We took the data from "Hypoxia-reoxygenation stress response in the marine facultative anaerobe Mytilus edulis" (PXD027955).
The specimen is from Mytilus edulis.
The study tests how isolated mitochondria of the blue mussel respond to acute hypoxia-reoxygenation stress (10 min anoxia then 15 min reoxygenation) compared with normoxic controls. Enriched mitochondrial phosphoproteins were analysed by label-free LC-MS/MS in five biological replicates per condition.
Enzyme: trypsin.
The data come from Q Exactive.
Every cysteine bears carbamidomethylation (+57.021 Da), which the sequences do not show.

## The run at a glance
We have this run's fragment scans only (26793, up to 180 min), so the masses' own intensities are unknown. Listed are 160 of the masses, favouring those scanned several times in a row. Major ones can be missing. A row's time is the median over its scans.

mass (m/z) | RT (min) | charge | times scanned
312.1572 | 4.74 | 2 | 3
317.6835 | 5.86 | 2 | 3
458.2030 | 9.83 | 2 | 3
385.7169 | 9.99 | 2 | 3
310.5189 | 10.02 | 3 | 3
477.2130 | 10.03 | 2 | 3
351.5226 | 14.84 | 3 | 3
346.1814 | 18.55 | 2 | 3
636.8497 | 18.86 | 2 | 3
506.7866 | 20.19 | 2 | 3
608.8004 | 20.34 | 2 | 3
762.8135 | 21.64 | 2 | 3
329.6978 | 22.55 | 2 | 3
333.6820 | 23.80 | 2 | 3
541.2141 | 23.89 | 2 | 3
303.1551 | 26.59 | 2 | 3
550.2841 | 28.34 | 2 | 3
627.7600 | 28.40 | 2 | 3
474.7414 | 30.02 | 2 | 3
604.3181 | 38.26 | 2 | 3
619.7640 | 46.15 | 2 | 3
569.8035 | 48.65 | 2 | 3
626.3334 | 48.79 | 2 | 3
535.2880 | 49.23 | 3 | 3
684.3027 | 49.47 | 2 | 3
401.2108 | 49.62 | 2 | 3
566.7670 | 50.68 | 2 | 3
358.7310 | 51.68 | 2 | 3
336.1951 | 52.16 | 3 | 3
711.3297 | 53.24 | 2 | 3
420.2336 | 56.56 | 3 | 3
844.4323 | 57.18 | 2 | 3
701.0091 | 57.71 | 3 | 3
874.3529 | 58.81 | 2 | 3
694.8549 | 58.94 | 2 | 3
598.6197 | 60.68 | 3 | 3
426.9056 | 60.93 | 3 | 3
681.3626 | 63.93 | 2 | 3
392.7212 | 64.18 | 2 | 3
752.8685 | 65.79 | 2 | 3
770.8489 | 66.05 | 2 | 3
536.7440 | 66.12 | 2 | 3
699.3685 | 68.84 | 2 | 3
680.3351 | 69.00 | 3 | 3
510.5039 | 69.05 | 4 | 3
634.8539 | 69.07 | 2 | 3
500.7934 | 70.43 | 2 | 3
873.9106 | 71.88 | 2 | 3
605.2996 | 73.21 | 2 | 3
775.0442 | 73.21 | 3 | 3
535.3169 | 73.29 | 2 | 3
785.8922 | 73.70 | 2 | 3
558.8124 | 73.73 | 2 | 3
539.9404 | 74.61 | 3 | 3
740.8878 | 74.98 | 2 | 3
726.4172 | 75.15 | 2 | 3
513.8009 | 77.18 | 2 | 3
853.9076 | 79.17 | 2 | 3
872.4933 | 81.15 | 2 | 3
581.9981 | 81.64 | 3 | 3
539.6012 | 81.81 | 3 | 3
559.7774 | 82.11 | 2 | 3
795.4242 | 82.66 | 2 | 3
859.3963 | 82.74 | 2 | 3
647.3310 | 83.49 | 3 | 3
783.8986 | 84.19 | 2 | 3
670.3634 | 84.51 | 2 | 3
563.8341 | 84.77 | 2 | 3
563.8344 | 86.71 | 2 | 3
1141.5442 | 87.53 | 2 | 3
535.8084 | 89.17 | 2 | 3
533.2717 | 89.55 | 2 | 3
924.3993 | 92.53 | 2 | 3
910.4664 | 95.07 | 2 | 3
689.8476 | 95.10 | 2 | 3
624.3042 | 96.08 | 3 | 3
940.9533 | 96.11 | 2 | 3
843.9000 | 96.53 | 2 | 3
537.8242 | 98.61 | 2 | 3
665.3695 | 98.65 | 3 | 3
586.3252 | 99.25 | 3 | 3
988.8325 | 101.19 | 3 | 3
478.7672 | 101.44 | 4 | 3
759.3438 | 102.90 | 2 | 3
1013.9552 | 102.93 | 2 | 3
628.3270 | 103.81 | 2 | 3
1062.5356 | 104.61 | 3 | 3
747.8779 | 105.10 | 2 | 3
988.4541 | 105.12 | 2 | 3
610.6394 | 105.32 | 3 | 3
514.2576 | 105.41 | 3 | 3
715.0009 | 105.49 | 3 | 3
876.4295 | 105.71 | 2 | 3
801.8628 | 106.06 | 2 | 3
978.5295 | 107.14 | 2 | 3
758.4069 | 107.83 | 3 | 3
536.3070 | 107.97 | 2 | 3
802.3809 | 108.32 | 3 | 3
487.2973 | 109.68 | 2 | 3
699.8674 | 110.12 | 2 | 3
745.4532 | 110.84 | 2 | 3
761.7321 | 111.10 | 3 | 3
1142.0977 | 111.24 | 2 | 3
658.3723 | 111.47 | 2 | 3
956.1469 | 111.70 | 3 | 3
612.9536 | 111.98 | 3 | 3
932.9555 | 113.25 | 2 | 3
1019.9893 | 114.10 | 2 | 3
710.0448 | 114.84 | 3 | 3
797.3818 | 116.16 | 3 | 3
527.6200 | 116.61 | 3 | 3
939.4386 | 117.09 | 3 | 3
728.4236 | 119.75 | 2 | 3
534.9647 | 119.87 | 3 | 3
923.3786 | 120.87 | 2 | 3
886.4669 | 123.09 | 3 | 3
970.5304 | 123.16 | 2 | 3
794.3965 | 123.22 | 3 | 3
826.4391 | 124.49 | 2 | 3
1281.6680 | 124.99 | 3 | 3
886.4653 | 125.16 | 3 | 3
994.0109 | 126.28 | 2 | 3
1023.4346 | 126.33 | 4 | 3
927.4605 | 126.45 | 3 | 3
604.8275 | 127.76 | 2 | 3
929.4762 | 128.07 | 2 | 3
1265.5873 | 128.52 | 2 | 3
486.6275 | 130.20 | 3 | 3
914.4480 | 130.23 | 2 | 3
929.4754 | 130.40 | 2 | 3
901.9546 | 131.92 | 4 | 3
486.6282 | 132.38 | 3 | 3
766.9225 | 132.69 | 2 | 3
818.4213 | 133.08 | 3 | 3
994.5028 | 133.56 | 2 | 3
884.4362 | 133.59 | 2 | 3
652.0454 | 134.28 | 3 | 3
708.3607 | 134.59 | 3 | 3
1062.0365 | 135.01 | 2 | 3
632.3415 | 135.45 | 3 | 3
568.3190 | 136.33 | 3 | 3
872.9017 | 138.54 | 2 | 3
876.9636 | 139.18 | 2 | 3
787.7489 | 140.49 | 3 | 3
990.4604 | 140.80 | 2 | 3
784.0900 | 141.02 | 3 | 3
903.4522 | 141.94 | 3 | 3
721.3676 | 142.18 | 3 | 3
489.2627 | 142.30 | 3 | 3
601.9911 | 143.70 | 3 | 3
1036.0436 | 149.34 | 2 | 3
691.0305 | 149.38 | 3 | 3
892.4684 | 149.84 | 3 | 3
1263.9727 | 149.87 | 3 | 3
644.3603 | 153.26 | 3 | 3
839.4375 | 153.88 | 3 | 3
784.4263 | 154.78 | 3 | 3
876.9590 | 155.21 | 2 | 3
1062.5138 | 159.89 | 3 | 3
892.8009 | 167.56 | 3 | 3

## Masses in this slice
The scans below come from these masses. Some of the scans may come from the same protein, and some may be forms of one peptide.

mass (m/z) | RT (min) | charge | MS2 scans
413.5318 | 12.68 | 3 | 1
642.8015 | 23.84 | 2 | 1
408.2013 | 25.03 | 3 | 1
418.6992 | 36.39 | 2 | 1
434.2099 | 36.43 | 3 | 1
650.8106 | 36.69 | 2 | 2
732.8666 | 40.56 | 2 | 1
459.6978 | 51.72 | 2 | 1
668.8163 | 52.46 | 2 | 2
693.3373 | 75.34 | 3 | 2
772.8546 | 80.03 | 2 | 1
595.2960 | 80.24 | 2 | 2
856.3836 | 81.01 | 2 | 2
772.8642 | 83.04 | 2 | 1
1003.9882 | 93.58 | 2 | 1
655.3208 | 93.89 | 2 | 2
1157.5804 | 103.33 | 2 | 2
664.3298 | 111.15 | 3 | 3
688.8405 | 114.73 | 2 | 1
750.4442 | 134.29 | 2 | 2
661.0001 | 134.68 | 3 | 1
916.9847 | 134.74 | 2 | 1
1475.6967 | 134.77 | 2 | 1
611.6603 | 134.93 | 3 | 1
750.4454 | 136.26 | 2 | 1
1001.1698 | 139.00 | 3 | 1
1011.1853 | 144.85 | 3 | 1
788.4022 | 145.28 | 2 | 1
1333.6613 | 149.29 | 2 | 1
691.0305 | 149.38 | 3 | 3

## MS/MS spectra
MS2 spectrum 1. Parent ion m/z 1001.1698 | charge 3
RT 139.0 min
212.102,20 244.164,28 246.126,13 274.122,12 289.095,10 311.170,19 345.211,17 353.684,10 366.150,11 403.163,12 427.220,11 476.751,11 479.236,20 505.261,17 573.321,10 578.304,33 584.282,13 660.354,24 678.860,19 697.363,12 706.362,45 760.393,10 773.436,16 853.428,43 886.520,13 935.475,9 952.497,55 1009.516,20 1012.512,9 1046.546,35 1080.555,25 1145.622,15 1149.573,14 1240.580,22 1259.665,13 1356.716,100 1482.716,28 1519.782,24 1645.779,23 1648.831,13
Matched peaks:
244.16: y(2) +PK
345.21: y(3) +T
573.32: y(5) +EV
660.35: y(6) +S
773.44: y(7) +L
886.52: y(8) +L
1046.55: y(9) +C
1145.62: y(10) +V
1259.67: y(11) +N
1356.72: y(12) +P
678.86: y(12)²⁺
1519.78: y(13) +Y
760.39: y(13)²⁺
1648.83: y(14) +E
366.15: b(3) +HNN
479.24: b(4) +L
578.30: b(5) +V
706.36: b(6) +Q
353.68: b(6)²⁺
853.43: b(7) +F
427.22: b(7)²⁺
952.50: b(8) +V
476.75: b(8)²⁺
1009.52: b(9) +G
505.26: b(9)²⁺
1080.56: b(10) +A
1240.58: b(11) +C
1482.72: b(13) +LE
1645.78: b(14) +Y
935.48: b(8)-NH3
212.10: internal PN
246.13: internal CL-CO
274.12: internal CL
289.10: internal GAC
311.17: internal PNV
403.16: internal CLE
584.28: internal PNVCL
697.36: internal PNVCLL
What it could be:
#1 HNNLVQFVGACLEYPNVCLLSEVTPK [near certain]
Source protein: Guanylate cyclase (MEDL_20073, A0A8S3RGD5)

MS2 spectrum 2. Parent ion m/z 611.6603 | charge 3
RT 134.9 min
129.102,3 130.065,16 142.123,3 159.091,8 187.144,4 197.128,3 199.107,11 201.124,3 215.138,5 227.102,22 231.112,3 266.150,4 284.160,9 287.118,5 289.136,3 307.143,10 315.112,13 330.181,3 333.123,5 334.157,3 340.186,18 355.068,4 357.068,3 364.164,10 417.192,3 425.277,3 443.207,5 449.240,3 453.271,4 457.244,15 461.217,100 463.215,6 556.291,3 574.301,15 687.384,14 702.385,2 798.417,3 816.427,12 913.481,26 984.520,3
Matched peaks:
307.14: y(2) +CK
364.16: y(3) +G
461.22: y(4) +P
231.11: y(4)²⁺
574.30: y(5) +L
687.38: y(6) +L
816.43: y(7) +E
913.48: y(8) +P
457.24: y(8)²⁺
984.52: y(9) +A
215.14: b(2) +LT
129.10: y(1)-H2O
443.21: y(4)-H2O
798.42: y(7)-H2O
197.13: b(2)-H2O
284.16: b(3)-H2O
187.14: a(2)
199.11: internal PE-CO
201.12: internal SL
227.10: internal PE
315.11: internal PGC
334.16: internal FW
340.19: internal PEL
449.24: internal TSLF
453.27: internal PELL
159.09: Imm-W
What it could be:
#1 LTSLFWTAPELLPGCK [near certain]
Source protein: Guanylate cyclase (MEDL_20073, A0A8S3RGD5)

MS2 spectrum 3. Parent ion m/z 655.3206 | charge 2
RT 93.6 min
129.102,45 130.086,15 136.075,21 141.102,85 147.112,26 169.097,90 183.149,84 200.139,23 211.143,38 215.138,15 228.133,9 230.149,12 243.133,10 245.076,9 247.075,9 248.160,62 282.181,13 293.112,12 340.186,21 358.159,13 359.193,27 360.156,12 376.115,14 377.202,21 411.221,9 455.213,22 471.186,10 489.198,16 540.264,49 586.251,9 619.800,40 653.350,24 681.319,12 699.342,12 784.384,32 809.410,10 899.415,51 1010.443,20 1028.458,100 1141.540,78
Matched peaks:
147.11: y(1) +K
248.16: y(2) +T
377.20: y(3) +E
540.26: y(4) +Y
653.35: y(5) +L
784.38: y(6) +M
899.42: y(7) +D
1028.46: y(8) +E
1141.54: y(9) +L
619.80: y(10)²⁺ +P
169.10: b(2) +AP
282.18: b(3) +L
411.22: b(4) +E
129.10: y(1)-H2O
130.09: y(1)-NH3
230.15: y(2)-H2O
359.19: y(3)-H2O
1010.44: y(8)-H2O
141.10: a(2)
183.15: internal PL-CO
211.14: internal PL
215.14: internal LE-CO
243.13: internal LE
245.08: internal ED
247.08: internal DM
293.11: internal YE
340.19: internal PLE
358.16: internal LED
360.16: internal DML
376.12: internal EDM
455.21: internal PLED
489.20: internal LEDM
586.25: internal PLEDM
136.08: Imm-Y
What it could be:
#1 APLEDMLYETK [near certain]
Source protein: Guanylate cyclase (MEDL_20073, A0A8S3RGD5)

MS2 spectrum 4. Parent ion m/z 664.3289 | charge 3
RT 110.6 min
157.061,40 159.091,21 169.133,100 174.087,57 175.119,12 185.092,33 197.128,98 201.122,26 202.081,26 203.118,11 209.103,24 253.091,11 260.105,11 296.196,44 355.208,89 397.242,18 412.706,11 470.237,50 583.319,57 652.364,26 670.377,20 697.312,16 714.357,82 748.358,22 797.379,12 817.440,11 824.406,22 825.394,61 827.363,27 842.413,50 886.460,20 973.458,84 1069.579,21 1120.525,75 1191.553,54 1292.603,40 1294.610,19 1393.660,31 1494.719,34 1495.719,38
Matched peaks:
355.21: y(3) +HAK
470.24: y(4) +D
583.32: y(5) +L
714.36: y(6) +M
842.41: y(7) +Q
973.46: y(8) +M
1120.53: y(9) +F
1191.55: y(10) +A
1292.60: y(11) +T
1393.66: y(12) +T
1494.72: y(13) +T
797.38: y(14)²⁺ +V
202.08: b(2) +NS
201.12: y(2)-NH3
824.41: y(7)-H2O
825.39: y(7)-NH3
412.71: y(7)-H2O²⁺
886.46: y(16)-H2O²⁺
174.09: a(2)
169.13: internal PV-CO
185.09: internal SP
197.13: internal PV
209.10: internal HA
253.09: internal DH
260.11: internal MQ
296.20: internal PVV
397.24: internal PVVT
1495.72: y(13) 13C
What it could be:
#1 NSPVVTTTAFMQMLDHAK [near certain]
Source protein: Guanylate cyclase (MEDL_20073, A0A8S3RGD5)

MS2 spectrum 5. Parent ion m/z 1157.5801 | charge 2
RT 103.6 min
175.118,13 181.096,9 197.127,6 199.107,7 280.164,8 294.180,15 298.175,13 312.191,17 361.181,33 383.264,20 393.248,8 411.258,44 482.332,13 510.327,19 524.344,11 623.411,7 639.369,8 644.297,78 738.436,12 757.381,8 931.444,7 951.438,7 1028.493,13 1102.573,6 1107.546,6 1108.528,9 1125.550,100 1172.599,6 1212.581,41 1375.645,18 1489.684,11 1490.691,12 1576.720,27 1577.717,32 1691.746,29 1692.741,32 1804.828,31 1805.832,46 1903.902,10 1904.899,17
Matched peaks:
175.12: y(1) +R
361.18: y(3) +AD
644.30: y(6) +PAD
757.38: y(7) +I
931.44: y(9) +SS
1028.49: y(10) +P
1125.55: y(11) +P
1212.58: y(12) +S
1375.65: y(13) +Y
1489.68: y(14) +N
1576.72: y(15) +S
1691.75: y(16) +D
1804.83: y(17) +L
1903.90: y(18) +V
197.13: b(2) +VP
298.18: b(3) +T
411.26: b(4) +L
510.33: b(5) +V
623.41: b(6) +L
738.44: b(7) +D
1102.57: b(10) +SNY
1107.55: y(11)-H2O
1108.53: y(11)-NH3
280.16: b(3)-H2O
393.25: b(4)-H2O
383.26: a(4)
482.33: a(5)
181.10: internal PT-H2O
199.11: internal PT
294.18: internal PTL-H2O
312.19: internal PTL
524.34: internal PTLVL
639.37: internal PTLVLD
1490.69: y(14) 13C
1577.72: y(15) 13C
1692.74: y(16) 13C
1805.83: y(17) 13C
1904.90: y(18) 13C
What it could be:
#1 VPTLVLDSNYSPPSSIPADADR [near certain]
Source protein: Guanylate cyclase (MEDL_20073, A0A8S3RGD5)

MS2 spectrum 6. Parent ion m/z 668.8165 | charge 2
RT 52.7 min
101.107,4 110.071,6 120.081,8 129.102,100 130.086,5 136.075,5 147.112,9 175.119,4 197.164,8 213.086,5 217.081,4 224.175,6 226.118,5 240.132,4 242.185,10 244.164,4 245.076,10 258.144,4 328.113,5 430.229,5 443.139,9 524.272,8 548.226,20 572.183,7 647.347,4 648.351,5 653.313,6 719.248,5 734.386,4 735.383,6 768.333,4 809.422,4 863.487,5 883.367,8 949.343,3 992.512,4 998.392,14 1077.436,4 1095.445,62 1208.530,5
Matched peaks:
147.11: y(1) +K
524.27: y(4) +FTE
653.31: y(5) +E
768.33: y(6) +D
883.37: y(7) +D
998.39: y(8) +D
1095.45: y(9) +P
548.23: y(9)²⁺
1208.53: y(10) +L
242.19: b(2) +KL
129.10: y(1)-H2O
130.09: y(1)-NH3
258.14: y(2)-H2O
1077.44: y(9)-H2O
224.18: b(2)-H2O
101.11: a(1)
213.09: internal PD
217.08: internal DE-CO
245.08: internal DE
328.11: internal PDD
443.14: internal PDDD
572.18: internal PDDDE
719.25: internal PDDDEF
120.08: Imm-F
What it could be:
#1 KLPDDDEFTEK [near certain]
Source protein: Guanylate cyclase (MEDL_20073, A0A8S3RGD5)

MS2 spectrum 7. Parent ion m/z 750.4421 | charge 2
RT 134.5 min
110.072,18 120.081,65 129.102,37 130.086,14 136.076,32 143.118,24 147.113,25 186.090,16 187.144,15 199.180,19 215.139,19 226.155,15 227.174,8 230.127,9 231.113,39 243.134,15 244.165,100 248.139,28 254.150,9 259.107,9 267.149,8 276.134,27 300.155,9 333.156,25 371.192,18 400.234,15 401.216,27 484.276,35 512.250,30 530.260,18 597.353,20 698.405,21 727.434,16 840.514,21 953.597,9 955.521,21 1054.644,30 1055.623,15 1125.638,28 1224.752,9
Matched peaks:
147.11: y(1) +K
244.17: y(2) +P
727.43: y(7)
840.51: y(8) +L
953.60: y(9) +I
1054.64: y(10) +T
1224.75: y(12) +GI
276.13: b(2) +QF
333.16: b(3) +G
129.10: y(1)-H2O
130.09: y(1)-NH3
226.16: y(2)-H2O
259.11: b(2)-NH3
530.26: b(5)-NH3
955.52: b(9)-H2O
1125.64: b(11)-H2O
248.14: a(2)
187.14: internal IT-CO
199.18: internal IL-CO
215.14: internal IT
227.17: internal IL
300.16: internal AEV
371.19: internal AEVA
120.08: Imm-F
What it could be:
#1 QFGITILAEVAIPK [near certain]
Source protein: Guanylate cyclase (MEDL_20073, A0A8S3RGD5)

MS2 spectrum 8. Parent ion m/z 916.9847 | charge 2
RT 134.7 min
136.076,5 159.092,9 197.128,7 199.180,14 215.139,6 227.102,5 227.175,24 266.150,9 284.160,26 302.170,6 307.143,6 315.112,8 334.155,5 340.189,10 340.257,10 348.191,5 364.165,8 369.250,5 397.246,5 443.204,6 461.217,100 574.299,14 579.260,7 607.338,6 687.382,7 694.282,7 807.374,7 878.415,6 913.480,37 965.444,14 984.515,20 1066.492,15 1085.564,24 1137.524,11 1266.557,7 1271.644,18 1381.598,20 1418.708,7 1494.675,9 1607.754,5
The same neutral mass as scan 2, at another charge and at about the same time. Recurring here: scan 2's b(2), y(2), y(3), y(4), y(5), y(6), y(8) and y(9).
Matched peaks:
307.14: y(2) +CK
364.17: y(3) +G
461.22: y(4) +P
574.30: y(5) +L
687.38: y(6) +L
913.48: y(8) +PE
984.52: y(9) +A
1085.56: y(10) +T
1271.64: y(11) +W
1418.71: y(12) +F
215.14: b(2) +LT
302.17: b(3) +S
443.20: y(4)-H2O
197.13: b(2)-H2O
284.16: b(3)-H2O
397.25: b(4)-H2O
227.10: internal PE
315.11: internal PGC
334.16: internal FW
340.19: internal PEL
348.19: internal SLF
159.09: Imm-W
What it could be:
#1 LTSLFWTAPELLPGCK [near certain]
Source protein: Guanylate cyclase (MEDL_20073, A0A8S3RGD5)
Likely interfering peptide: ILLLDEATSALDSESEK/2 at m/z 917.47, with b(2) 227.18, b(3) 340.26, y(5) 579.26, y(7) 807.37, y(8) 878.42, y(9) 965.44, y(10) 1066.49, y(11) 1137.52, y(13) 1381.60, y(14) 1494.68, y(15) 1607.75

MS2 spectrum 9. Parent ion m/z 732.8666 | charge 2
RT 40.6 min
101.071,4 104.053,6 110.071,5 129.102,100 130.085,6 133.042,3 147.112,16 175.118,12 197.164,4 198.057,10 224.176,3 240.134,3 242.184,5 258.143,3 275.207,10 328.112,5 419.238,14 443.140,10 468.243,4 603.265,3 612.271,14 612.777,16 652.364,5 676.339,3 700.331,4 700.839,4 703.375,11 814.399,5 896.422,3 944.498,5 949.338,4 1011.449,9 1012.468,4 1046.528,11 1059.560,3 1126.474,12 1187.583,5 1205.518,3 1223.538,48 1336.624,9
Against scan 6, this peptide measures about 128.10 Da heavier. Recurring here: scan 6's b(2) and y(1). Moved by the same mass: that scan's y(4) to 652.36 (y(5) here), y(6) to 896.42 (y(7) here), y(7) to 1011.45 (y(8) here), y(8) to 1126.47 (y(9) here), y(9) to 1223.54 (y(10) here).
Matched peaks:
147.11: y(1) +K
275.21: y(2) +K
652.36: y(5) +FTE
896.42: y(7) +DE
1011.45: y(8) +D
1126.47: y(9) +D
1223.54: y(10) +P
612.27: y(10)²⁺
1336.62: y(11) +L
242.18: b(2) +KL
129.10: y(1)-H2O
130.09: y(1)-NH3
1205.52: y(10)-H2O
603.27: y(10)-H2O²⁺
224.18: b(2)-H2O
328.11: internal PDD
443.14: internal PDDD
612.78: y(10)²⁺ 13C
What it could be:
#1 KLPDDDEFTEKK [near certain]
Source protein: Guanylate cyclase (MEDL_20073, A0A8S3RGD5)

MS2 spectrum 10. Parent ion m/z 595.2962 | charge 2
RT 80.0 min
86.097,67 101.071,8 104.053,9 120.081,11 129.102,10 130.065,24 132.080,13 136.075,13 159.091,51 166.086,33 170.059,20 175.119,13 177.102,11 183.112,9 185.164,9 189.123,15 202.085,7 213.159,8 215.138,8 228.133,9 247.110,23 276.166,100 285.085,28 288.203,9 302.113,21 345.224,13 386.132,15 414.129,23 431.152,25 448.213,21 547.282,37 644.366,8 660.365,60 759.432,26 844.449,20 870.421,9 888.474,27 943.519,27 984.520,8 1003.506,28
Matched peaks:
175.12: y(1) +R
276.17: y(2) +T
448.21: y(4) +GD
547.28: y(5) +V
660.37: y(6) +I
759.43: y(7) +V
888.47: y(8) +E
1003.51: y(9) +D
302.11: b(2) +WD
431.15: b(3) +E
185.16: internal VI-CO
213.16: internal VI
86.10: Imm-L/I
159.09: Imm-W
What it could be:
#1 WDEVIVGDTR [near certain]
Source protein: Guanylate cyclase (MEDL_20073, A0A8S3RGD5)

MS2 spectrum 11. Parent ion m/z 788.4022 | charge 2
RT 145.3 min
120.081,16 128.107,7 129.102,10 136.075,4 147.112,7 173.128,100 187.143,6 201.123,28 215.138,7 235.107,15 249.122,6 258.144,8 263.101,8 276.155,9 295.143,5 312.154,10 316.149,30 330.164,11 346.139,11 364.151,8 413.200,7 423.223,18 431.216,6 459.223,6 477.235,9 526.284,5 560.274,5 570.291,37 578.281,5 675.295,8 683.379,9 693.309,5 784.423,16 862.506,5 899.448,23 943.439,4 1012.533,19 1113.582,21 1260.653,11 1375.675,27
Matched peaks:
147.11: y(1) +K
276.16: y(2) +E
423.22: y(3) +F
570.29: y(4) +F
683.38: y(5) +I
784.42: y(6) +T
899.45: y(7) +D
1012.53: y(8) +I
1113.58: y(9) +T
1260.65: y(10) +F
1375.68: y(11) +D
201.12: b(2) +TV
316.15: b(3) +D
129.10: y(1)-H2O
258.14: y(2)-H2O
173.13: a(2)
187.14: internal TI-CO
215.14: internal TI
235.11: internal DF-CO
249.12: internal FT
263.10: internal DF
295.14: internal FF
312.15: internal TID-H2O
330.16: internal TID
346.14: internal DFT-H2O
364.15: internal DFT
431.22: internal TIDT
477.24: internal DFTI
120.08: Imm-F
What it could be:
#1 TVDFTIDTIFFEK [near certain]
Source protein: Guanylate cyclase (MEDL_20073, A0A8S3RGD5)

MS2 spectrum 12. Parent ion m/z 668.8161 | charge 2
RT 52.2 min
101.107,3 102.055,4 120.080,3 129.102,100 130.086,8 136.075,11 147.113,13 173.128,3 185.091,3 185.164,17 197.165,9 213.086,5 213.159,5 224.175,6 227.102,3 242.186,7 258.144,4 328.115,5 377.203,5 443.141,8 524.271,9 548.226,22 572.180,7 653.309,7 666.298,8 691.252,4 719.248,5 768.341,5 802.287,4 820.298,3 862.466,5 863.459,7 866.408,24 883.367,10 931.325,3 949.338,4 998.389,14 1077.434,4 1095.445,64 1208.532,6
Same precursor as scan 6. Shared peaks include scan 6's y(4), y(5), y(6), y(7), y(8), y(9), y(9)²⁺ and y(10).
Matched peaks:
147.11: y(1) +K
377.20: y(3) +TE
524.27: y(4) +F
653.31: y(5) +E
768.34: y(6) +D
883.37: y(7) +D
998.39: y(8) +D
1095.45: y(9) +P
548.23: y(9)²⁺
1208.53: y(10) +L
242.19: b(2) +KL
129.10: y(1)-H2O
130.09: y(1)-NH3
258.14: y(2)-H2O
1077.43: y(9)-H2O
224.18: b(2)-H2O
101.11: a(1)
185.09: internal PD-CO
213.09: internal PD
328.12: internal PDD
443.14: internal PDDD
572.18: internal PDDDE
719.25: internal PDDDEF
102.06: Imm-E
120.08: Imm-F
What it could be:
#1 KLPDDDEFTEK [near certain]
Source protein: Guanylate cyclase (MEDL_20073, A0A8S3RGD5)

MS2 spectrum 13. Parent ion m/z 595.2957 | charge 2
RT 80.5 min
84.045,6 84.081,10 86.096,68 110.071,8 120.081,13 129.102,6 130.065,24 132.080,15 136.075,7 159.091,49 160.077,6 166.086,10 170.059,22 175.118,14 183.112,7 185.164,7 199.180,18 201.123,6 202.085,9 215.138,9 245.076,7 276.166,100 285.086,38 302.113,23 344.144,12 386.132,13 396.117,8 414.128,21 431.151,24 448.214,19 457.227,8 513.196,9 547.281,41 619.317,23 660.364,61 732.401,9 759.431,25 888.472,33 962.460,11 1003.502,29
Same precursor as scan 10. Recurring here: that scan's y(1), y(2), y(4), y(5), y(6), y(7), y(8) and y(9).
Matched peaks:
175.12: y(1) +R
276.17: y(2) +T
448.21: y(4) +GD
547.28: y(5) +V
660.36: y(6) +I
759.43: y(7) +V
888.47: y(8) +E
1003.50: y(9) +D
302.11: b(2) +WD
431.15: b(3) +E
245.08: internal DE
344.14: internal DEV
457.23: internal DEVI
84.05: Imm-E-H2O
86.10: Imm-L/I
159.09: Imm-W
What it could be:
#1 WDEVIVGDTR [near certain]
Source protein: Guanylate cyclase (MEDL_20073, A0A8S3RGD5)

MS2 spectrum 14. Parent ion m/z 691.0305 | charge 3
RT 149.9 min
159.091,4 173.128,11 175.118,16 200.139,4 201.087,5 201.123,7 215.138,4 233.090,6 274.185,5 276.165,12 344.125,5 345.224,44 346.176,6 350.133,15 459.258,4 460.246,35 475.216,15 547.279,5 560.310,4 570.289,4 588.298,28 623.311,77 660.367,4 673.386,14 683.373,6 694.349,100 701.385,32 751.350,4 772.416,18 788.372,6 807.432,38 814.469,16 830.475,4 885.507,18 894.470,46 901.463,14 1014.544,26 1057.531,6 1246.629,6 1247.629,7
Matched peaks:
175.12: y(1) +R
274.19: y(2) +V
345.22: y(3) +A
460.25: y(4) +D
623.31: y(5) +Y
694.35: y(6) +A
807.43: y(7) +L
894.47: y(8) +S
1057.53: y(9) +Y
459.26: b(4)
588.30: b(5) +E
701.39: b(6) +I
814.47: b(7) +L
885.51: b(8) +A
1014.54: b(9) +E
570.29: b(5)-H2O
683.37: b(6)-H2O
1246.63: b(11)-H2O
673.39: a(6)
173.13: internal SL-CO
201.09: internal AE
201.12: internal SL
346.18: internal PFT
350.13: internal AYD
475.22: internal PFTE
1247.63: b(11)-H2O 13C
What it could be:
#1 LPFTEILAEYSLAYDAVR [near certain]
Source protein: Guanylate cyclase (MEDL_20073, A0A8S3RGD5)

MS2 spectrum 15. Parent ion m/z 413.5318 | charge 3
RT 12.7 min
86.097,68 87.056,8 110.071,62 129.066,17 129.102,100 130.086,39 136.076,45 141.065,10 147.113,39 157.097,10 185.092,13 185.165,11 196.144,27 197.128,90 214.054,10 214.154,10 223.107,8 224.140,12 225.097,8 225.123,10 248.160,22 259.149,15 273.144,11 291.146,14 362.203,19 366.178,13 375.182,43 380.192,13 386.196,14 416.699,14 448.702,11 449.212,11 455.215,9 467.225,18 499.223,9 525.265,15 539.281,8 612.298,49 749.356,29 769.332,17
Matched peaks:
147.11: y(1) +K
248.16: y(2) +T
362.20: y(3) +N
525.27: y(4) +Y
612.30: y(5) +S
749.36: y(6) +H
375.18: y(6)²⁺
448.70: y(7)²⁺ +M(ox)
499.22: y(8)²⁺ +T
129.10: y(1)-H2O
130.09: y(1)-NH3
366.18: y(6)-H2O²⁺
416.70: y(7)-CH4SO²⁺
467.23: y(8)-CH4SO²⁺
224.14: b(2)-H2O
225.12: b(2)-NH3
214.15: a(2)
225.10: internal HS
86.10: Imm-L/I
87.06: Imm-N
110.07: Imm-H
136.08: Imm-Y
What it could be:
#1 QLTM(ox)HSYNTK [near certain]
Source protein: Guanylate cyclase (MEDL_20073, A0A8S3RGD5)

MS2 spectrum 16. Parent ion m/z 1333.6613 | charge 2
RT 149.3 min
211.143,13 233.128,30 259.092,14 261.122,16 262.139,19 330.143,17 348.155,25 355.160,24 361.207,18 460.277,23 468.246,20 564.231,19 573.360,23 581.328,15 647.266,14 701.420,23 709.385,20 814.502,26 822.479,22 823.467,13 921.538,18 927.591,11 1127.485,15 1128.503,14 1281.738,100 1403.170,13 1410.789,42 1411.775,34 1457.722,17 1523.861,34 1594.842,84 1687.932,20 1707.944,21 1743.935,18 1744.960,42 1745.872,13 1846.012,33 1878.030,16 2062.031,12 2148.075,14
Matched peaks:
262.14: y(2) +DK
361.21: y(3) +V
460.28: y(4) +V
573.36: y(5) +L
701.42: y(6) +Q
814.50: y(7) +L
927.59: y(8) +I
1281.74: y(11) +PEQ
1410.79: y(12) +E
1523.86: y(13) +L
1743.94: y(15) +GY
2148.08: y(19)
259.09: b(2) +EE
330.14: internal PYS-H2O
348.16: internal PYS
355.16: internal PEQ
468.25: internal PEQI
564.23: internal PYSSE
581.33: internal PEQIL
709.39: internal PEQILQ
What it could be:
#1 EEPYSSETGYLEPEQILQLVVDK [near certain]
Source protein: Guanylate cyclase (MEDL_20073, A0A8S3RGD5)

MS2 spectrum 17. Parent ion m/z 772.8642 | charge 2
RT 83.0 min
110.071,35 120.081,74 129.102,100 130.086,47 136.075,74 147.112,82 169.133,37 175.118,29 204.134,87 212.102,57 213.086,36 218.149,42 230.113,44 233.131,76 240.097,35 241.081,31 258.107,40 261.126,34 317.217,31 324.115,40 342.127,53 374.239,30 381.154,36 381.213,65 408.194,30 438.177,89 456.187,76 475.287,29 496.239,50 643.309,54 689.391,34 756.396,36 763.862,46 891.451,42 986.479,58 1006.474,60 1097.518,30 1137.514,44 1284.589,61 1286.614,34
Matched peaks:
175.12: y(1) +R
689.39: y(6)
891.45: y(8) +SD
1006.47: y(9) +D
1137.51: y(10) +M
1284.59: y(11) +F
261.13: b(2) +M(ox)I
408.19: b(3) +F
233.13: a(2)
120.08: Imm-F
What it could be:
#1 M(ox)IFMDSDTAITQR [very likely]
Source protein: Guanylate cyclase (MEDL_20073, A0A8S3RGD5)
Likely interfering peptide: QETAQTEIFDYAK/2 at m/z 772.37, with y(1) 147.11, y(2) 218.15, b(2) 258.11, y(3) 381.21, y(4) 496.24, y(5) 643.31, y(8) 986.48, y(11) 1286.61

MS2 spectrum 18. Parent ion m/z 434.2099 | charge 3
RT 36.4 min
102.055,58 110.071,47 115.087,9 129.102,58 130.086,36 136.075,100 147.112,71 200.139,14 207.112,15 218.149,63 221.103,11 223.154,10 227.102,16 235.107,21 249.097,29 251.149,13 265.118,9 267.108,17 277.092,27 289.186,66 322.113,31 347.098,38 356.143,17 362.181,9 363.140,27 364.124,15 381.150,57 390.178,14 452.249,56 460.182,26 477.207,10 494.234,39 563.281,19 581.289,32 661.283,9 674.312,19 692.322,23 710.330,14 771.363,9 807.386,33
Matched peaks:
147.11: y(1) +K
218.15: y(2) +A
289.19: y(3) +A
452.25: y(4) +Y
581.29: y(5) +E
710.33: y(6) +E
807.39: y(7) +P
381.15: b(3) +NEH
494.23: b(4) +L
129.10: y(1)-H2O
130.09: y(1)-NH3
200.14: y(2)-H2O
563.28: y(5)-H2O
692.32: y(6)-H2O
363.14: b(3)-H2O
364.12: b(3)-NH3
477.21: b(4)-NH3
207.11: internal YA-CO
223.15: internal HL-CO
227.10: internal PE
235.11: internal YA
249.10: internal EH-H2O
251.15: internal HL
267.11: internal EH
356.14: internal PEE
661.28: internal PEEYAA
102.06: Imm-E
110.07: Imm-H
136.08: Imm-Y
What it could be:
#1 NEHLPEEYAAK [near certain]
Source protein: Guanylate cyclase (MEDL_20073, A0A8S3RGD5)

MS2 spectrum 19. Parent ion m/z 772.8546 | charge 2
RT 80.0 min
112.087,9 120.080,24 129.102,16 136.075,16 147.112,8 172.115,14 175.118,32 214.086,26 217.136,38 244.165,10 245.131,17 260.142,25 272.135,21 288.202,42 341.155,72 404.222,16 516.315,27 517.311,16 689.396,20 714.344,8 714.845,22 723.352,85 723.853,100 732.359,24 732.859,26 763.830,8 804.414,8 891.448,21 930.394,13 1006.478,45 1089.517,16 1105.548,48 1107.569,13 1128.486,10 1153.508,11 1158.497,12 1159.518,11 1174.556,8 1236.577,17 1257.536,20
The same precursor as scan 17, but 3 min earlier. A modification may sit on another residue here, which would move the fragments between the two sites. Recurring here: scan 17's y(1), y(6), y(8) and y(9).
Matched peaks:
175.12: y(1) +R
404.22: y(3) +TQ
517.31: y(4) +I
689.40: y(6) +TA
804.41: y(7) +D
891.45: y(8) +S
1006.48: y(9) +D
1153.51: y(10) +M(ox)
245.13: b(2) +MI
1089.52: y(10)-CH4SO
1236.58: y(11)-CH4SO
217.14: a(2)
112.09: Imm-R-NH3
120.08: Imm-F
What it could be:
#1 MIFM(ox)DSDTAITQR [near certain]
Source protein: Guanylate cyclase (MEDL_20073, A0A8S3RGD5)

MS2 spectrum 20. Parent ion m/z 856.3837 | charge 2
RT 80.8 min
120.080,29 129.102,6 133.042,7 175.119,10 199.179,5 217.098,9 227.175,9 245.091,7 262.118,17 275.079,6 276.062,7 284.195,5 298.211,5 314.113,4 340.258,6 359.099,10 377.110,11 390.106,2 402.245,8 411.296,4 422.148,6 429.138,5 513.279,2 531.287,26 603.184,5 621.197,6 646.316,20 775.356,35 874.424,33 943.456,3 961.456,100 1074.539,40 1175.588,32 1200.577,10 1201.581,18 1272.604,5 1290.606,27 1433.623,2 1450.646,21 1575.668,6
Matched peaks:
175.12: y(1) +R
402.25: y(3) +NL
531.29: y(4) +E
646.32: y(5) +D
775.36: y(6) +E
874.42: y(7) +V
961.46: y(8) +S
1074.54: y(9) +L
1175.59: y(10) +T
1290.61: y(11) +D
1450.65: y(12) +C
262.12: b(2) +FN
422.15: b(3) +C
513.28: y(4)-H2O
1272.60: y(11)-H2O
1433.62: y(12)-NH3
245.09: b(2)-NH3
621.20: b(5)-NH3
275.08: internal NC
276.06: internal CD
359.10: internal CDT-H2O
377.11: internal CDT
390.11: internal NCD
120.08: Imm-F
133.04: Imm-C(cam)
What it could be:
#1 FNCDTLSVEDENLR [near certain]
Source protein: Guanylate cyclase (MEDL_20073, A0A8S3RGD5)

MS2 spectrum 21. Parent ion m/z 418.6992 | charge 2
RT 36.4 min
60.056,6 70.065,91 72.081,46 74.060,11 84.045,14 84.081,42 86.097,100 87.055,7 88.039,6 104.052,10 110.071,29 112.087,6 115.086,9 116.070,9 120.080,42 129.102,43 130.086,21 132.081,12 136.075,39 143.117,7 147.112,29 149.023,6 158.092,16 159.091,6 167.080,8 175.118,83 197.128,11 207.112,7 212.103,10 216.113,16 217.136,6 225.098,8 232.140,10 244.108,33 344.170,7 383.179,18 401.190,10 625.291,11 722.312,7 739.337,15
Matched peaks:
175.12: y(1) +R
232.14: y(2) +G
625.29: y(5) +TYE
739.34: y(6) +N
212.10: b(2) +PN
158.09: y(1)-NH3
722.31: y(6)-NH3
70.07: Imm-P
74.06: Imm-T
84.05: Imm-E-H2O
87.06: Imm-N
112.09: Imm-R-NH3
136.08: Imm-Y
What it could be:
#1 PNTYEGR [very likely]
Source protein: Guanylate cyclase (MEDL_20073, A0A8S3RGD5)

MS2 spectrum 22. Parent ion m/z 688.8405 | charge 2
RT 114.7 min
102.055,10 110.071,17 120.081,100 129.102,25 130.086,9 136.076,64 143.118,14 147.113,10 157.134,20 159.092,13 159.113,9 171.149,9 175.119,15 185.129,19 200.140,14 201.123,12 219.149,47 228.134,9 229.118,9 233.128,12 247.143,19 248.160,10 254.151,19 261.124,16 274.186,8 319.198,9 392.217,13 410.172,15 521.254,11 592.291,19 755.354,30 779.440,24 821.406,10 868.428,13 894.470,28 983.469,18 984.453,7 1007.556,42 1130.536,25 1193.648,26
Matched peaks:
147.11: y(1) +K
248.16: y(2) +T
319.20: y(3) +A
521.25: y(5) +SD
592.29: y(6) +A
755.35: y(7) +Y
868.43: y(8) +L
983.47: y(9) +D
1130.54: y(10) +F
247.14: b(2) +VF
129.10: y(1)-H2O
130.09: y(1)-NH3
219.15: a(2)
201.12: internal DL-CO
229.12: internal DL
410.17: internal FFD
120.08: Imm-F
136.08: Imm-Y
What it could be:
#1 VFFDLYASDATK [near certain]
Source protein: Guanylate cyclase (MEDL_20073, A0A8S3RGD5)

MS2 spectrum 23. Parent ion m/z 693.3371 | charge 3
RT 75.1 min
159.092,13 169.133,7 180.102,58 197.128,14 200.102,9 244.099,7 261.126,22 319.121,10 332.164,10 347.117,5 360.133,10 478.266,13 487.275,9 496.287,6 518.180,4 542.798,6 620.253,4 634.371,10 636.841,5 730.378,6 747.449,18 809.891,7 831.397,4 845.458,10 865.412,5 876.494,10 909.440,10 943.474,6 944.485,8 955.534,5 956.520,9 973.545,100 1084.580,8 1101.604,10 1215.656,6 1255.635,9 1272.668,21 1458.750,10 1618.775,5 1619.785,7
Matched peaks:
478.27: y(4)
634.37: y(5) +R
747.45: y(6) +L
876.49: y(7) +E
973.55: y(8) +P
487.28: y(8)²⁺
1101.60: y(9) +Q
1215.66: y(10) +N
1272.67: y(11) +G
636.84: y(11)²⁺
1458.75: y(12) +W
1618.78: y(13) +C
809.89: y(13)²⁺
909.44: y(15)²⁺ +AQ
261.13: b(2) +LM(ox)
332.16: b(3) +A
620.25: b(5) +QC
955.53: y(8)-H2O
956.52: y(8)-NH3
1084.58: y(9)-NH3
542.80: y(9)-NH3²⁺
1255.64: y(11)-NH3
865.41: y(14)-NH3²⁺
197.13: b(2)-CH4SO
200.10: internal AQ
319.12: internal CW-CO
347.12: internal CW
360.13: internal AQC
496.29: internal PELR
518.18: internal CWGN
159.09: Imm-W
1619.79: y(13) 13C
What it could be:
#1 LM(ox)AQCWGNQPELRPSFK [near certain]
Source protein: Guanylate cyclase (MEDL_20073, A0A8S3RGD5)

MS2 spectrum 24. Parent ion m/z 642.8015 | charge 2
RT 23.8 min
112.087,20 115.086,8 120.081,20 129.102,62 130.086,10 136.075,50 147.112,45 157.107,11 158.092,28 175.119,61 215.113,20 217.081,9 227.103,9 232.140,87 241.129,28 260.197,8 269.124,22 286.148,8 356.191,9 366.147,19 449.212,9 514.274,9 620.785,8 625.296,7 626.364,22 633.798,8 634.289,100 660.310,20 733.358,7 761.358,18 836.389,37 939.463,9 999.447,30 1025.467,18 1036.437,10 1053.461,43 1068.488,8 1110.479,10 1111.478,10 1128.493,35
Relative to scan 21, the neutral mass is about 448.20 Da heavier. Shared peaks include scan 21's y(1), y(2) and y(5). Shifted by that mass: scan 21's b(2) to 660.31 (b(5) here).
Matched peaks:
175.12: y(1) +R
232.14: y(2) +G
625.30: y(5) +TYE
836.39: y(7) +PN
999.45: y(8) +Y
1128.49: y(9) +E
286.15: b(2) +RE
449.21: b(3) +Y
660.31: b(5) +PN
761.36: b(6) +T
1053.46: b(8) +YE
1110.48: b(9) +G
157.11: y(1)-H2O
158.09: y(1)-NH3
215.11: y(2)-NH3
1111.48: y(9)-NH3
269.12: b(2)-NH3
1036.44: b(8)-NH3
733.36: a(6)
1025.47: a(8)
633.80: precursor-H2O²⁺
634.29: precursor-NH3²⁺
112.09: Imm-R-NH3
136.08: Imm-Y
What it could be:
#1 REYPNTYEGR [near certain]
Source protein: Guanylate cyclase (MEDL_20073, A0A8S3RGD5)

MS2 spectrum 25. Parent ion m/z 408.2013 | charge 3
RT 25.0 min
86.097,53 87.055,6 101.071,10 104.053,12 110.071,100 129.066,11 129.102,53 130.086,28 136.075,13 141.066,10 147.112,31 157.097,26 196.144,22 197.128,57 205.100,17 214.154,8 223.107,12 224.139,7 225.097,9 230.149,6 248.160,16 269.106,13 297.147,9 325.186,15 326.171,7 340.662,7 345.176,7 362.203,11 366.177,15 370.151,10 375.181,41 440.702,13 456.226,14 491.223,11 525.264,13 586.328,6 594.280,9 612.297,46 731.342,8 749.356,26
Compared with scan 15, the neutral mass is about 15.99 Da lighter. The peaks in common include that scan's y(1), y(2), y(3), y(4), y(5), y(6) and y(6)²⁺. Moved by the same mass, divided by the ion's charge: scan 15's y(7)²⁺ to 440.70, y(8)²⁺ to 491.22.
Matched peaks:
147.11: y(1) +K
248.16: y(2) +T
362.20: y(3) +N
525.26: y(4) +Y
612.30: y(5) +S
749.36: y(6) +H
375.18: y(6)²⁺
440.70: y(7)²⁺ +M
491.22: y(8)²⁺ +T
129.10: y(1)-H2O
130.09: y(1)-NH3
230.15: y(2)-H2O
345.18: y(3)-NH3
731.34: y(6)-H2O
366.18: y(6)-H2O²⁺
224.14: b(2)-H2O
325.19: b(3)-H2O
326.17: b(3)-NH3
456.23: b(4)-H2O
297.15: b(5)-H2O²⁺
340.66: b(6)-H2O²⁺
101.07: a(1)
214.15: a(2)
225.10: internal HS
269.11: internal MH
370.15: internal TMH
86.10: Imm-L/I
87.06: Imm-N
104.05: Imm-M
110.07: Imm-H
136.08: Imm-Y
What it could be:
#1 QLTMHSYNTK [near certain]
Source protein: Guanylate cyclase (MEDL_20073, A0A8S3RGD5)

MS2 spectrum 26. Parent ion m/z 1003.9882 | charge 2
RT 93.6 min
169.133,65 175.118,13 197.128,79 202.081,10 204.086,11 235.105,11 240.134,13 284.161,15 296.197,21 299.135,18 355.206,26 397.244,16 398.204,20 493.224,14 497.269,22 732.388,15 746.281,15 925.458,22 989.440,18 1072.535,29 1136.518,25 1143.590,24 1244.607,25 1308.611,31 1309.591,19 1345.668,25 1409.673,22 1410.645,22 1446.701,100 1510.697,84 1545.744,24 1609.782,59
Relative to scan 4, the neutral mass is about 16.00 Da heavier. Recurring here: that scan's b(2) and y(3). Shifted by that mass: that scan's y(8) to 989.44, y(9) to 1136.52, y(11) to 1308.61, y(12) to 1409.67, y(13) to 1510.70.
Matched peaks:
355.21: y(3) +HAK
989.44: y(8)
1136.52: y(9) +F
1308.61: y(11) +TA
1409.67: y(12) +T
1510.70: y(13) +T
1609.78: y(14) +V
202.08: b(2) +NS
299.14: b(3) +P
398.20: b(4) +V
497.27: b(5) +V
925.46: y(8)-CH4SO
1244.61: y(11)-CH4SO
1446.70: y(13)-CH4SO
284.16: internal SPV
296.20: internal PVV
397.24: internal PVVT
What it could be:
#1 NSPVVTTTAFMQM(ox)LDHAK [likely]
#2 NSPVVTTTAFM(ox)QMLDHAK [long shot]
Positional isomers that this scan does not fully resolve.
Source protein: Guanylate cyclase (MEDL_20073, A0A8S3RGD5)

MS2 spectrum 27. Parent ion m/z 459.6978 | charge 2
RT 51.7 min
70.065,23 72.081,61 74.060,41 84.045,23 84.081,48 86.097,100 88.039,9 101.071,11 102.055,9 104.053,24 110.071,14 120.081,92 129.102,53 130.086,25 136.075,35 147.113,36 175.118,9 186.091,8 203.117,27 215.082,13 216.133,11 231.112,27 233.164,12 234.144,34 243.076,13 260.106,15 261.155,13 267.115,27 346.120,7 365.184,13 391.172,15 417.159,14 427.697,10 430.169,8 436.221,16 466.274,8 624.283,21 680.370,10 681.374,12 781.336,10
Matched peaks:
147.11: y(1) +K
234.14: y(2) +S
365.18: y(3) +M
436.22: y(4) +A
624.28: y(6) +GM
129.10: y(1)-H2O
130.09: y(1)-NH3
216.13: y(2)-H2O
231.11: b(2)-CH4SO
267.12: a(2)
427.70: precursor-CH4SO²⁺
260.11: internal GMA
84.08: Imm-K-NH3
104.05: Imm-M
120.08: Imm-F
What it could be:
#1 M(ox)FGMAMSK [near certain]
Source protein: Guanylate cyclase (MEDL_20073, A0A8S3RGD5)

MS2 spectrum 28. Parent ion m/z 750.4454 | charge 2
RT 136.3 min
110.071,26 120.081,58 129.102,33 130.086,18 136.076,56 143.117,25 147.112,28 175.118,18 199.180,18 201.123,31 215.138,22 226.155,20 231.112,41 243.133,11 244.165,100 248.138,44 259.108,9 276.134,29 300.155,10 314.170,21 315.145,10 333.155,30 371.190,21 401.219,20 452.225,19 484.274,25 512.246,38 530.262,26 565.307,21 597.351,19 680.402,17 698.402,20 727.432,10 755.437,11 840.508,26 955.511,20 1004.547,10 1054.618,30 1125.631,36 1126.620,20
Same precursor as scan 7, but 2 min later. The peaks in common include that scan's b(2), b(3), y(1), y(2), y(7) and y(8).
Matched peaks:
147.11: y(1) +K
244.17: y(2) +P
727.43: y(7)
840.51: y(8) +L
276.13: b(2) +QF
333.16: b(3) +G
129.10: y(1)-H2O
130.09: y(1)-NH3
226.16: y(2)-H2O
259.11: b(2)-NH3
315.15: b(3)-H2O
530.26: b(5)-NH3
755.44: b(7)-H2O
1125.63: b(11)-H2O
1126.62: b(11)-NH3
248.14: a(2)
215.14: internal IT
300.16: internal AEV
314.17: internal LAE
371.19: internal AEVA
120.08: Imm-F
What it could be:
#1 QFGITILAEVAIPK [very likely]
Source protein: Guanylate cyclase (MEDL_20073, A0A8S3RGD5)

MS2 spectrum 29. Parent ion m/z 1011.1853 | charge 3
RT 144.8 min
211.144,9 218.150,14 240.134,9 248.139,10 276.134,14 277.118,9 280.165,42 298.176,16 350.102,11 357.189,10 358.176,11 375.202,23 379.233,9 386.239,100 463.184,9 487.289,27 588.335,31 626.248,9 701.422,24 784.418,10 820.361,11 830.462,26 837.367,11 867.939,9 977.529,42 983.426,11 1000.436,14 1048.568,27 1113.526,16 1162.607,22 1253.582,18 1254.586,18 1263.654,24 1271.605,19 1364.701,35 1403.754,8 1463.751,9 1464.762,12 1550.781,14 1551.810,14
Matched peaks:
218.15: y(2) +AK
386.24: y(4) +PA
487.29: y(5) +T
588.34: y(6) +T
701.42: y(7) +I
830.46: y(8) +E
977.53: y(9) +F
1048.57: y(10) +A
1162.61: y(11) +N
1263.65: y(12) +T
1364.70: y(13) +T
276.13: b(2) +QF
375.20: b(3) +V
1000.44: b(8)
1113.53: b(9) +L
1271.61: b(11) +GT
357.19: b(3)-H2O
358.18: b(3)-NH3
820.36: b(7)-NH3
983.43: b(8)-NH3
1253.58: b(11)-H2O
248.14: a(2)
211.14: internal PL
240.13: internal PAA
277.12: internal FE
280.17: internal PLS-H2O
298.18: internal PLS
350.10: internal SM(ox)D
463.18: internal LSM(ox)D
1254.59: b(11)-H2O 13C
What it could be:
#1 QFVLSM(ox)DYLGTPLSVTTNAFEITTPAAK [near certain]
Source protein: Guanylate cyclase (MEDL_20073, A0A8S3RGD5)

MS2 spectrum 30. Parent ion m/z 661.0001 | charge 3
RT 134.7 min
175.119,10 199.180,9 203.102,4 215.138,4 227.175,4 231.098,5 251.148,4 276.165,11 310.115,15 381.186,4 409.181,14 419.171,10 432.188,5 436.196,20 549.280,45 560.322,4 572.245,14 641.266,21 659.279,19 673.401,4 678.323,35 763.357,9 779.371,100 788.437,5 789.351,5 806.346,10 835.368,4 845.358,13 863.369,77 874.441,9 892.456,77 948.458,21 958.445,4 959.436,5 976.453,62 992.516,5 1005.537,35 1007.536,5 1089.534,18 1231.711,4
Matched peaks:
175.12: y(1) +R
276.17: y(2) +T
436.20: y(3) +C
549.28: y(4) +L
678.32: y(5) +E
779.37: y(6) +T
892.46: y(7) +L
1005.54: y(8) +I
310.12: b(3) +HGD
409.18: b(4) +V
572.25: b(5) +Y
659.28: b(6) +S
806.35: b(7) +F
863.37: b(8) +G
432.19: b(8)²⁺
976.45: b(9) +I
1089.53: b(10) +I
419.17: y(3)-NH3
381.19: y(6)-H2O²⁺
874.44: y(7)-H2O
641.27: b(6)-H2O
845.36: b(8)-H2O
958.45: b(9)-H2O
835.37: a(8)
948.46: a(9)
199.18: internal II-CO
203.10: internal TE-CO
215.14: internal LT
227.18: internal II
231.10: internal TE
What it could be:
#1 HGDVYSFGIILTELCTR [near certain]
Source protein: Guanylate cyclase (MEDL_20073, A0A8S3RGD5)

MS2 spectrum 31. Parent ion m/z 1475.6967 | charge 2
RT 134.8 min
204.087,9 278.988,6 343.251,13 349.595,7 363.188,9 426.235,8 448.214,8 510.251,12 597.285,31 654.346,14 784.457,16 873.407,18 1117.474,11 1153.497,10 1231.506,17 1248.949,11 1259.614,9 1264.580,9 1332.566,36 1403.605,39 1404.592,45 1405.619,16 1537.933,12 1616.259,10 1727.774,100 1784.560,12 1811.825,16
Matched peaks:
363.19: y(3) +SEK
510.25: y(4) +F
597.29: y(5) +S
873.41: y(7) +EF
1117.47: y(9) +ED
1231.51: y(10) +N
1332.57: y(11) +T
1403.61: y(12) +A
1727.77: y(15) +PNI
784.46: b(8)
426.24: b(5)-H2O
654.35: b(7)-NH3
What it could be:
#1 GVSSLLNLYQM(ox)PNIATNEDEFSFSEK with an M+1 precursor [very likely]
Source protein: Guanylate cyclase (MEDL_20073, A0A8S3RGD5)

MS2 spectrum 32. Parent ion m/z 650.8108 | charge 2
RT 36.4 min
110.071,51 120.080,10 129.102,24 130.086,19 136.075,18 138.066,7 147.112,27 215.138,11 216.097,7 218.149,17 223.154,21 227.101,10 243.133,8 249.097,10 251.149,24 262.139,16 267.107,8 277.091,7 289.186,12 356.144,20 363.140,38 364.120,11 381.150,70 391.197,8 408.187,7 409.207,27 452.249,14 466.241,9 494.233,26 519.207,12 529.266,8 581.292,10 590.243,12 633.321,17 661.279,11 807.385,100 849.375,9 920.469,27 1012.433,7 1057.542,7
Same neutral mass as scan 18, at another charge and at about the same time. Recurring here: scan 18's b(3), b(4), y(1), y(2), y(3), y(4), y(5) and y(7).
Matched peaks:
147.11: y(1) +K
218.15: y(2) +A
289.19: y(3) +A
452.25: y(4) +Y
581.29: y(5) +E
807.39: y(7) +PE
920.47: y(8) +L
529.27: y(9)²⁺ +H
381.15: b(3) +NEH
494.23: b(4) +L
849.38: b(7) +PEE
1012.43: b(8) +Y
129.10: y(1)-H2O
130.09: y(1)-NH3
363.14: b(3)-H2O
364.12: b(3)-NH3
216.10: a(2)
466.24: a(4)
223.15: internal HL-CO
227.10: internal PE
249.10: internal EH-H2O
251.15: internal HL
267.11: internal EH
356.14: internal PEE
519.21: internal PEEY
590.24: internal PEEYA
661.28: internal PEEYAA
110.07: Imm-H
136.08: Imm-Y
What it could be:
#1 NEHLPEEYAAK [near certain]
Source protein: Guanylate cyclase (MEDL_20073, A0A8S3RGD5)

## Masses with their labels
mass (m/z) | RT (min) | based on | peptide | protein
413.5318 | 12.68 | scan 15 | QLTM(ox)HSYNTK | Guanylate cyclase (A0A8S3RGD5)
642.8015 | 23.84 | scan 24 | REYPNTYEGR | Guanylate cyclase (A0A8S3RGD5)
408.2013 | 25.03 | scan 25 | QLTMHSYNTK | Guanylate cyclase (A0A8S3RGD5)
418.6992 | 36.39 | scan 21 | PNTYEGR | Guanylate cyclase (A0A8S3RGD5)
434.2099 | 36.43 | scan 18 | NEHLPEEYAAK | Guanylate cyclase (A0A8S3RGD5)
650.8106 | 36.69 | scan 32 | NEHLPEEYAAK | Guanylate cyclase (A0A8S3RGD5)
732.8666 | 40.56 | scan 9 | KLPDDDEFTEKK | Guanylate cyclase (A0A8S3RGD5)
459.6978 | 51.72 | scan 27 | M(ox)FGMAMSK | Guanylate cyclase (A0A8S3RGD5)
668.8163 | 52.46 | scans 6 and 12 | KLPDDDEFTEK | Guanylate cyclase (A0A8S3RGD5)
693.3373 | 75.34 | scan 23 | LM(ox)AQCWGNQPELRPSFK | Guanylate cyclase (A0A8S3RGD5)
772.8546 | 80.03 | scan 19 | MIFM(ox)DSDTAITQR | Guanylate cyclase (A0A8S3RGD5)
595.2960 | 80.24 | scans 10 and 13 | WDEVIVGDTR | Guanylate cyclase (A0A8S3RGD5)
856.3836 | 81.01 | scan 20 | FNCDTLSVEDENLR | Guanylate cyclase (A0A8S3RGD5)
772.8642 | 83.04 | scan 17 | M(ox)IFMDSDTAITQR | Guanylate cyclase (A0A8S3RGD5)
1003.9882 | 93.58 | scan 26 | NSPVVTTTAFMQM(ox)LDHAK (site uncertain) | Guanylate cyclase (A0A8S3RGD5)
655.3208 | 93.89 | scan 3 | APLEDMLYETK | Guanylate cyclase (A0A8S3RGD5)
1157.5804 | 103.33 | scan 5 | VPTLVLDSNYSPPSSIPADADR | Guanylate cyclase (A0A8S3RGD5)
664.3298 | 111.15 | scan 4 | NSPVVTTTAFMQMLDHAK | Guanylate cyclase (A0A8S3RGD5)
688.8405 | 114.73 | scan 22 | VFFDLYASDATK | Guanylate cyclase (A0A8S3RGD5)
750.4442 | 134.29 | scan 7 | QFGITILAEVAIPK | Guanylate cyclase (A0A8S3RGD5)
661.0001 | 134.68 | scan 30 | HGDVYSFGIILTELCTR | Guanylate cyclase (A0A8S3RGD5)
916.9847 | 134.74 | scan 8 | LTSLFWTAPELLPGCK | Guanylate cyclase (A0A8S3RGD5)
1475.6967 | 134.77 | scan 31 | GVSSLLNLYQM(ox)PNIATNEDEFSFSEK with an M+1 precursor | Guanylate cyclase (A0A8S3RGD5)
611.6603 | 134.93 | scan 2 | LTSLFWTAPELLPGCK | Guanylate cyclase (A0A8S3RGD5)
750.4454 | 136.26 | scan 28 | QFGITILAEVAIPK | Guanylate cyclase (A0A8S3RGD5)
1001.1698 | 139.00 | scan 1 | HNNLVQFVGACLEYPNVCLLSEVTPK | Guanylate cyclase (A0A8S3RGD5)
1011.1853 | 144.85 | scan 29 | QFVLSM(ox)DYLGTPLSVTTNAFEITTPAAK | Guanylate cyclase (A0A8S3RGD5)
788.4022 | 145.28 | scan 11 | TVDFTIDTIFFEK | Guanylate cyclase (A0A8S3RGD5)
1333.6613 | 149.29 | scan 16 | EEPYSSETGYLEPEQILQLVVDK | Guanylate cyclase (A0A8S3RGD5)
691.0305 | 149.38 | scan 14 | LPFTEILAEYSLAYDAVR | Guanylate cyclase (A0A8S3RGD5)

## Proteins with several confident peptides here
- Scans 1, 2, 3, 4, 5, 6, 7, 8, 9, 10, 11, 12, 13, 14, 15, 16, 17, 18, 19, 20, 21, 22, 23, 24, 25, 26, 27, 28, 29, 30, 31 and 32: 24 peptides of Guanylate cyclase (MEDL_20073, A0A8S3RGD5). These scans cover residues 38-59, 122-131, 174-201, 259-269, 339-350, 460-487, 508-533, 570-582, 585-598, 723-748, 820-832, 1052-1061, 1094-1107, 1118-1143, 1218-1245, 1256-1295, 1324-1334 and 1340-1356 of its 1636 residues.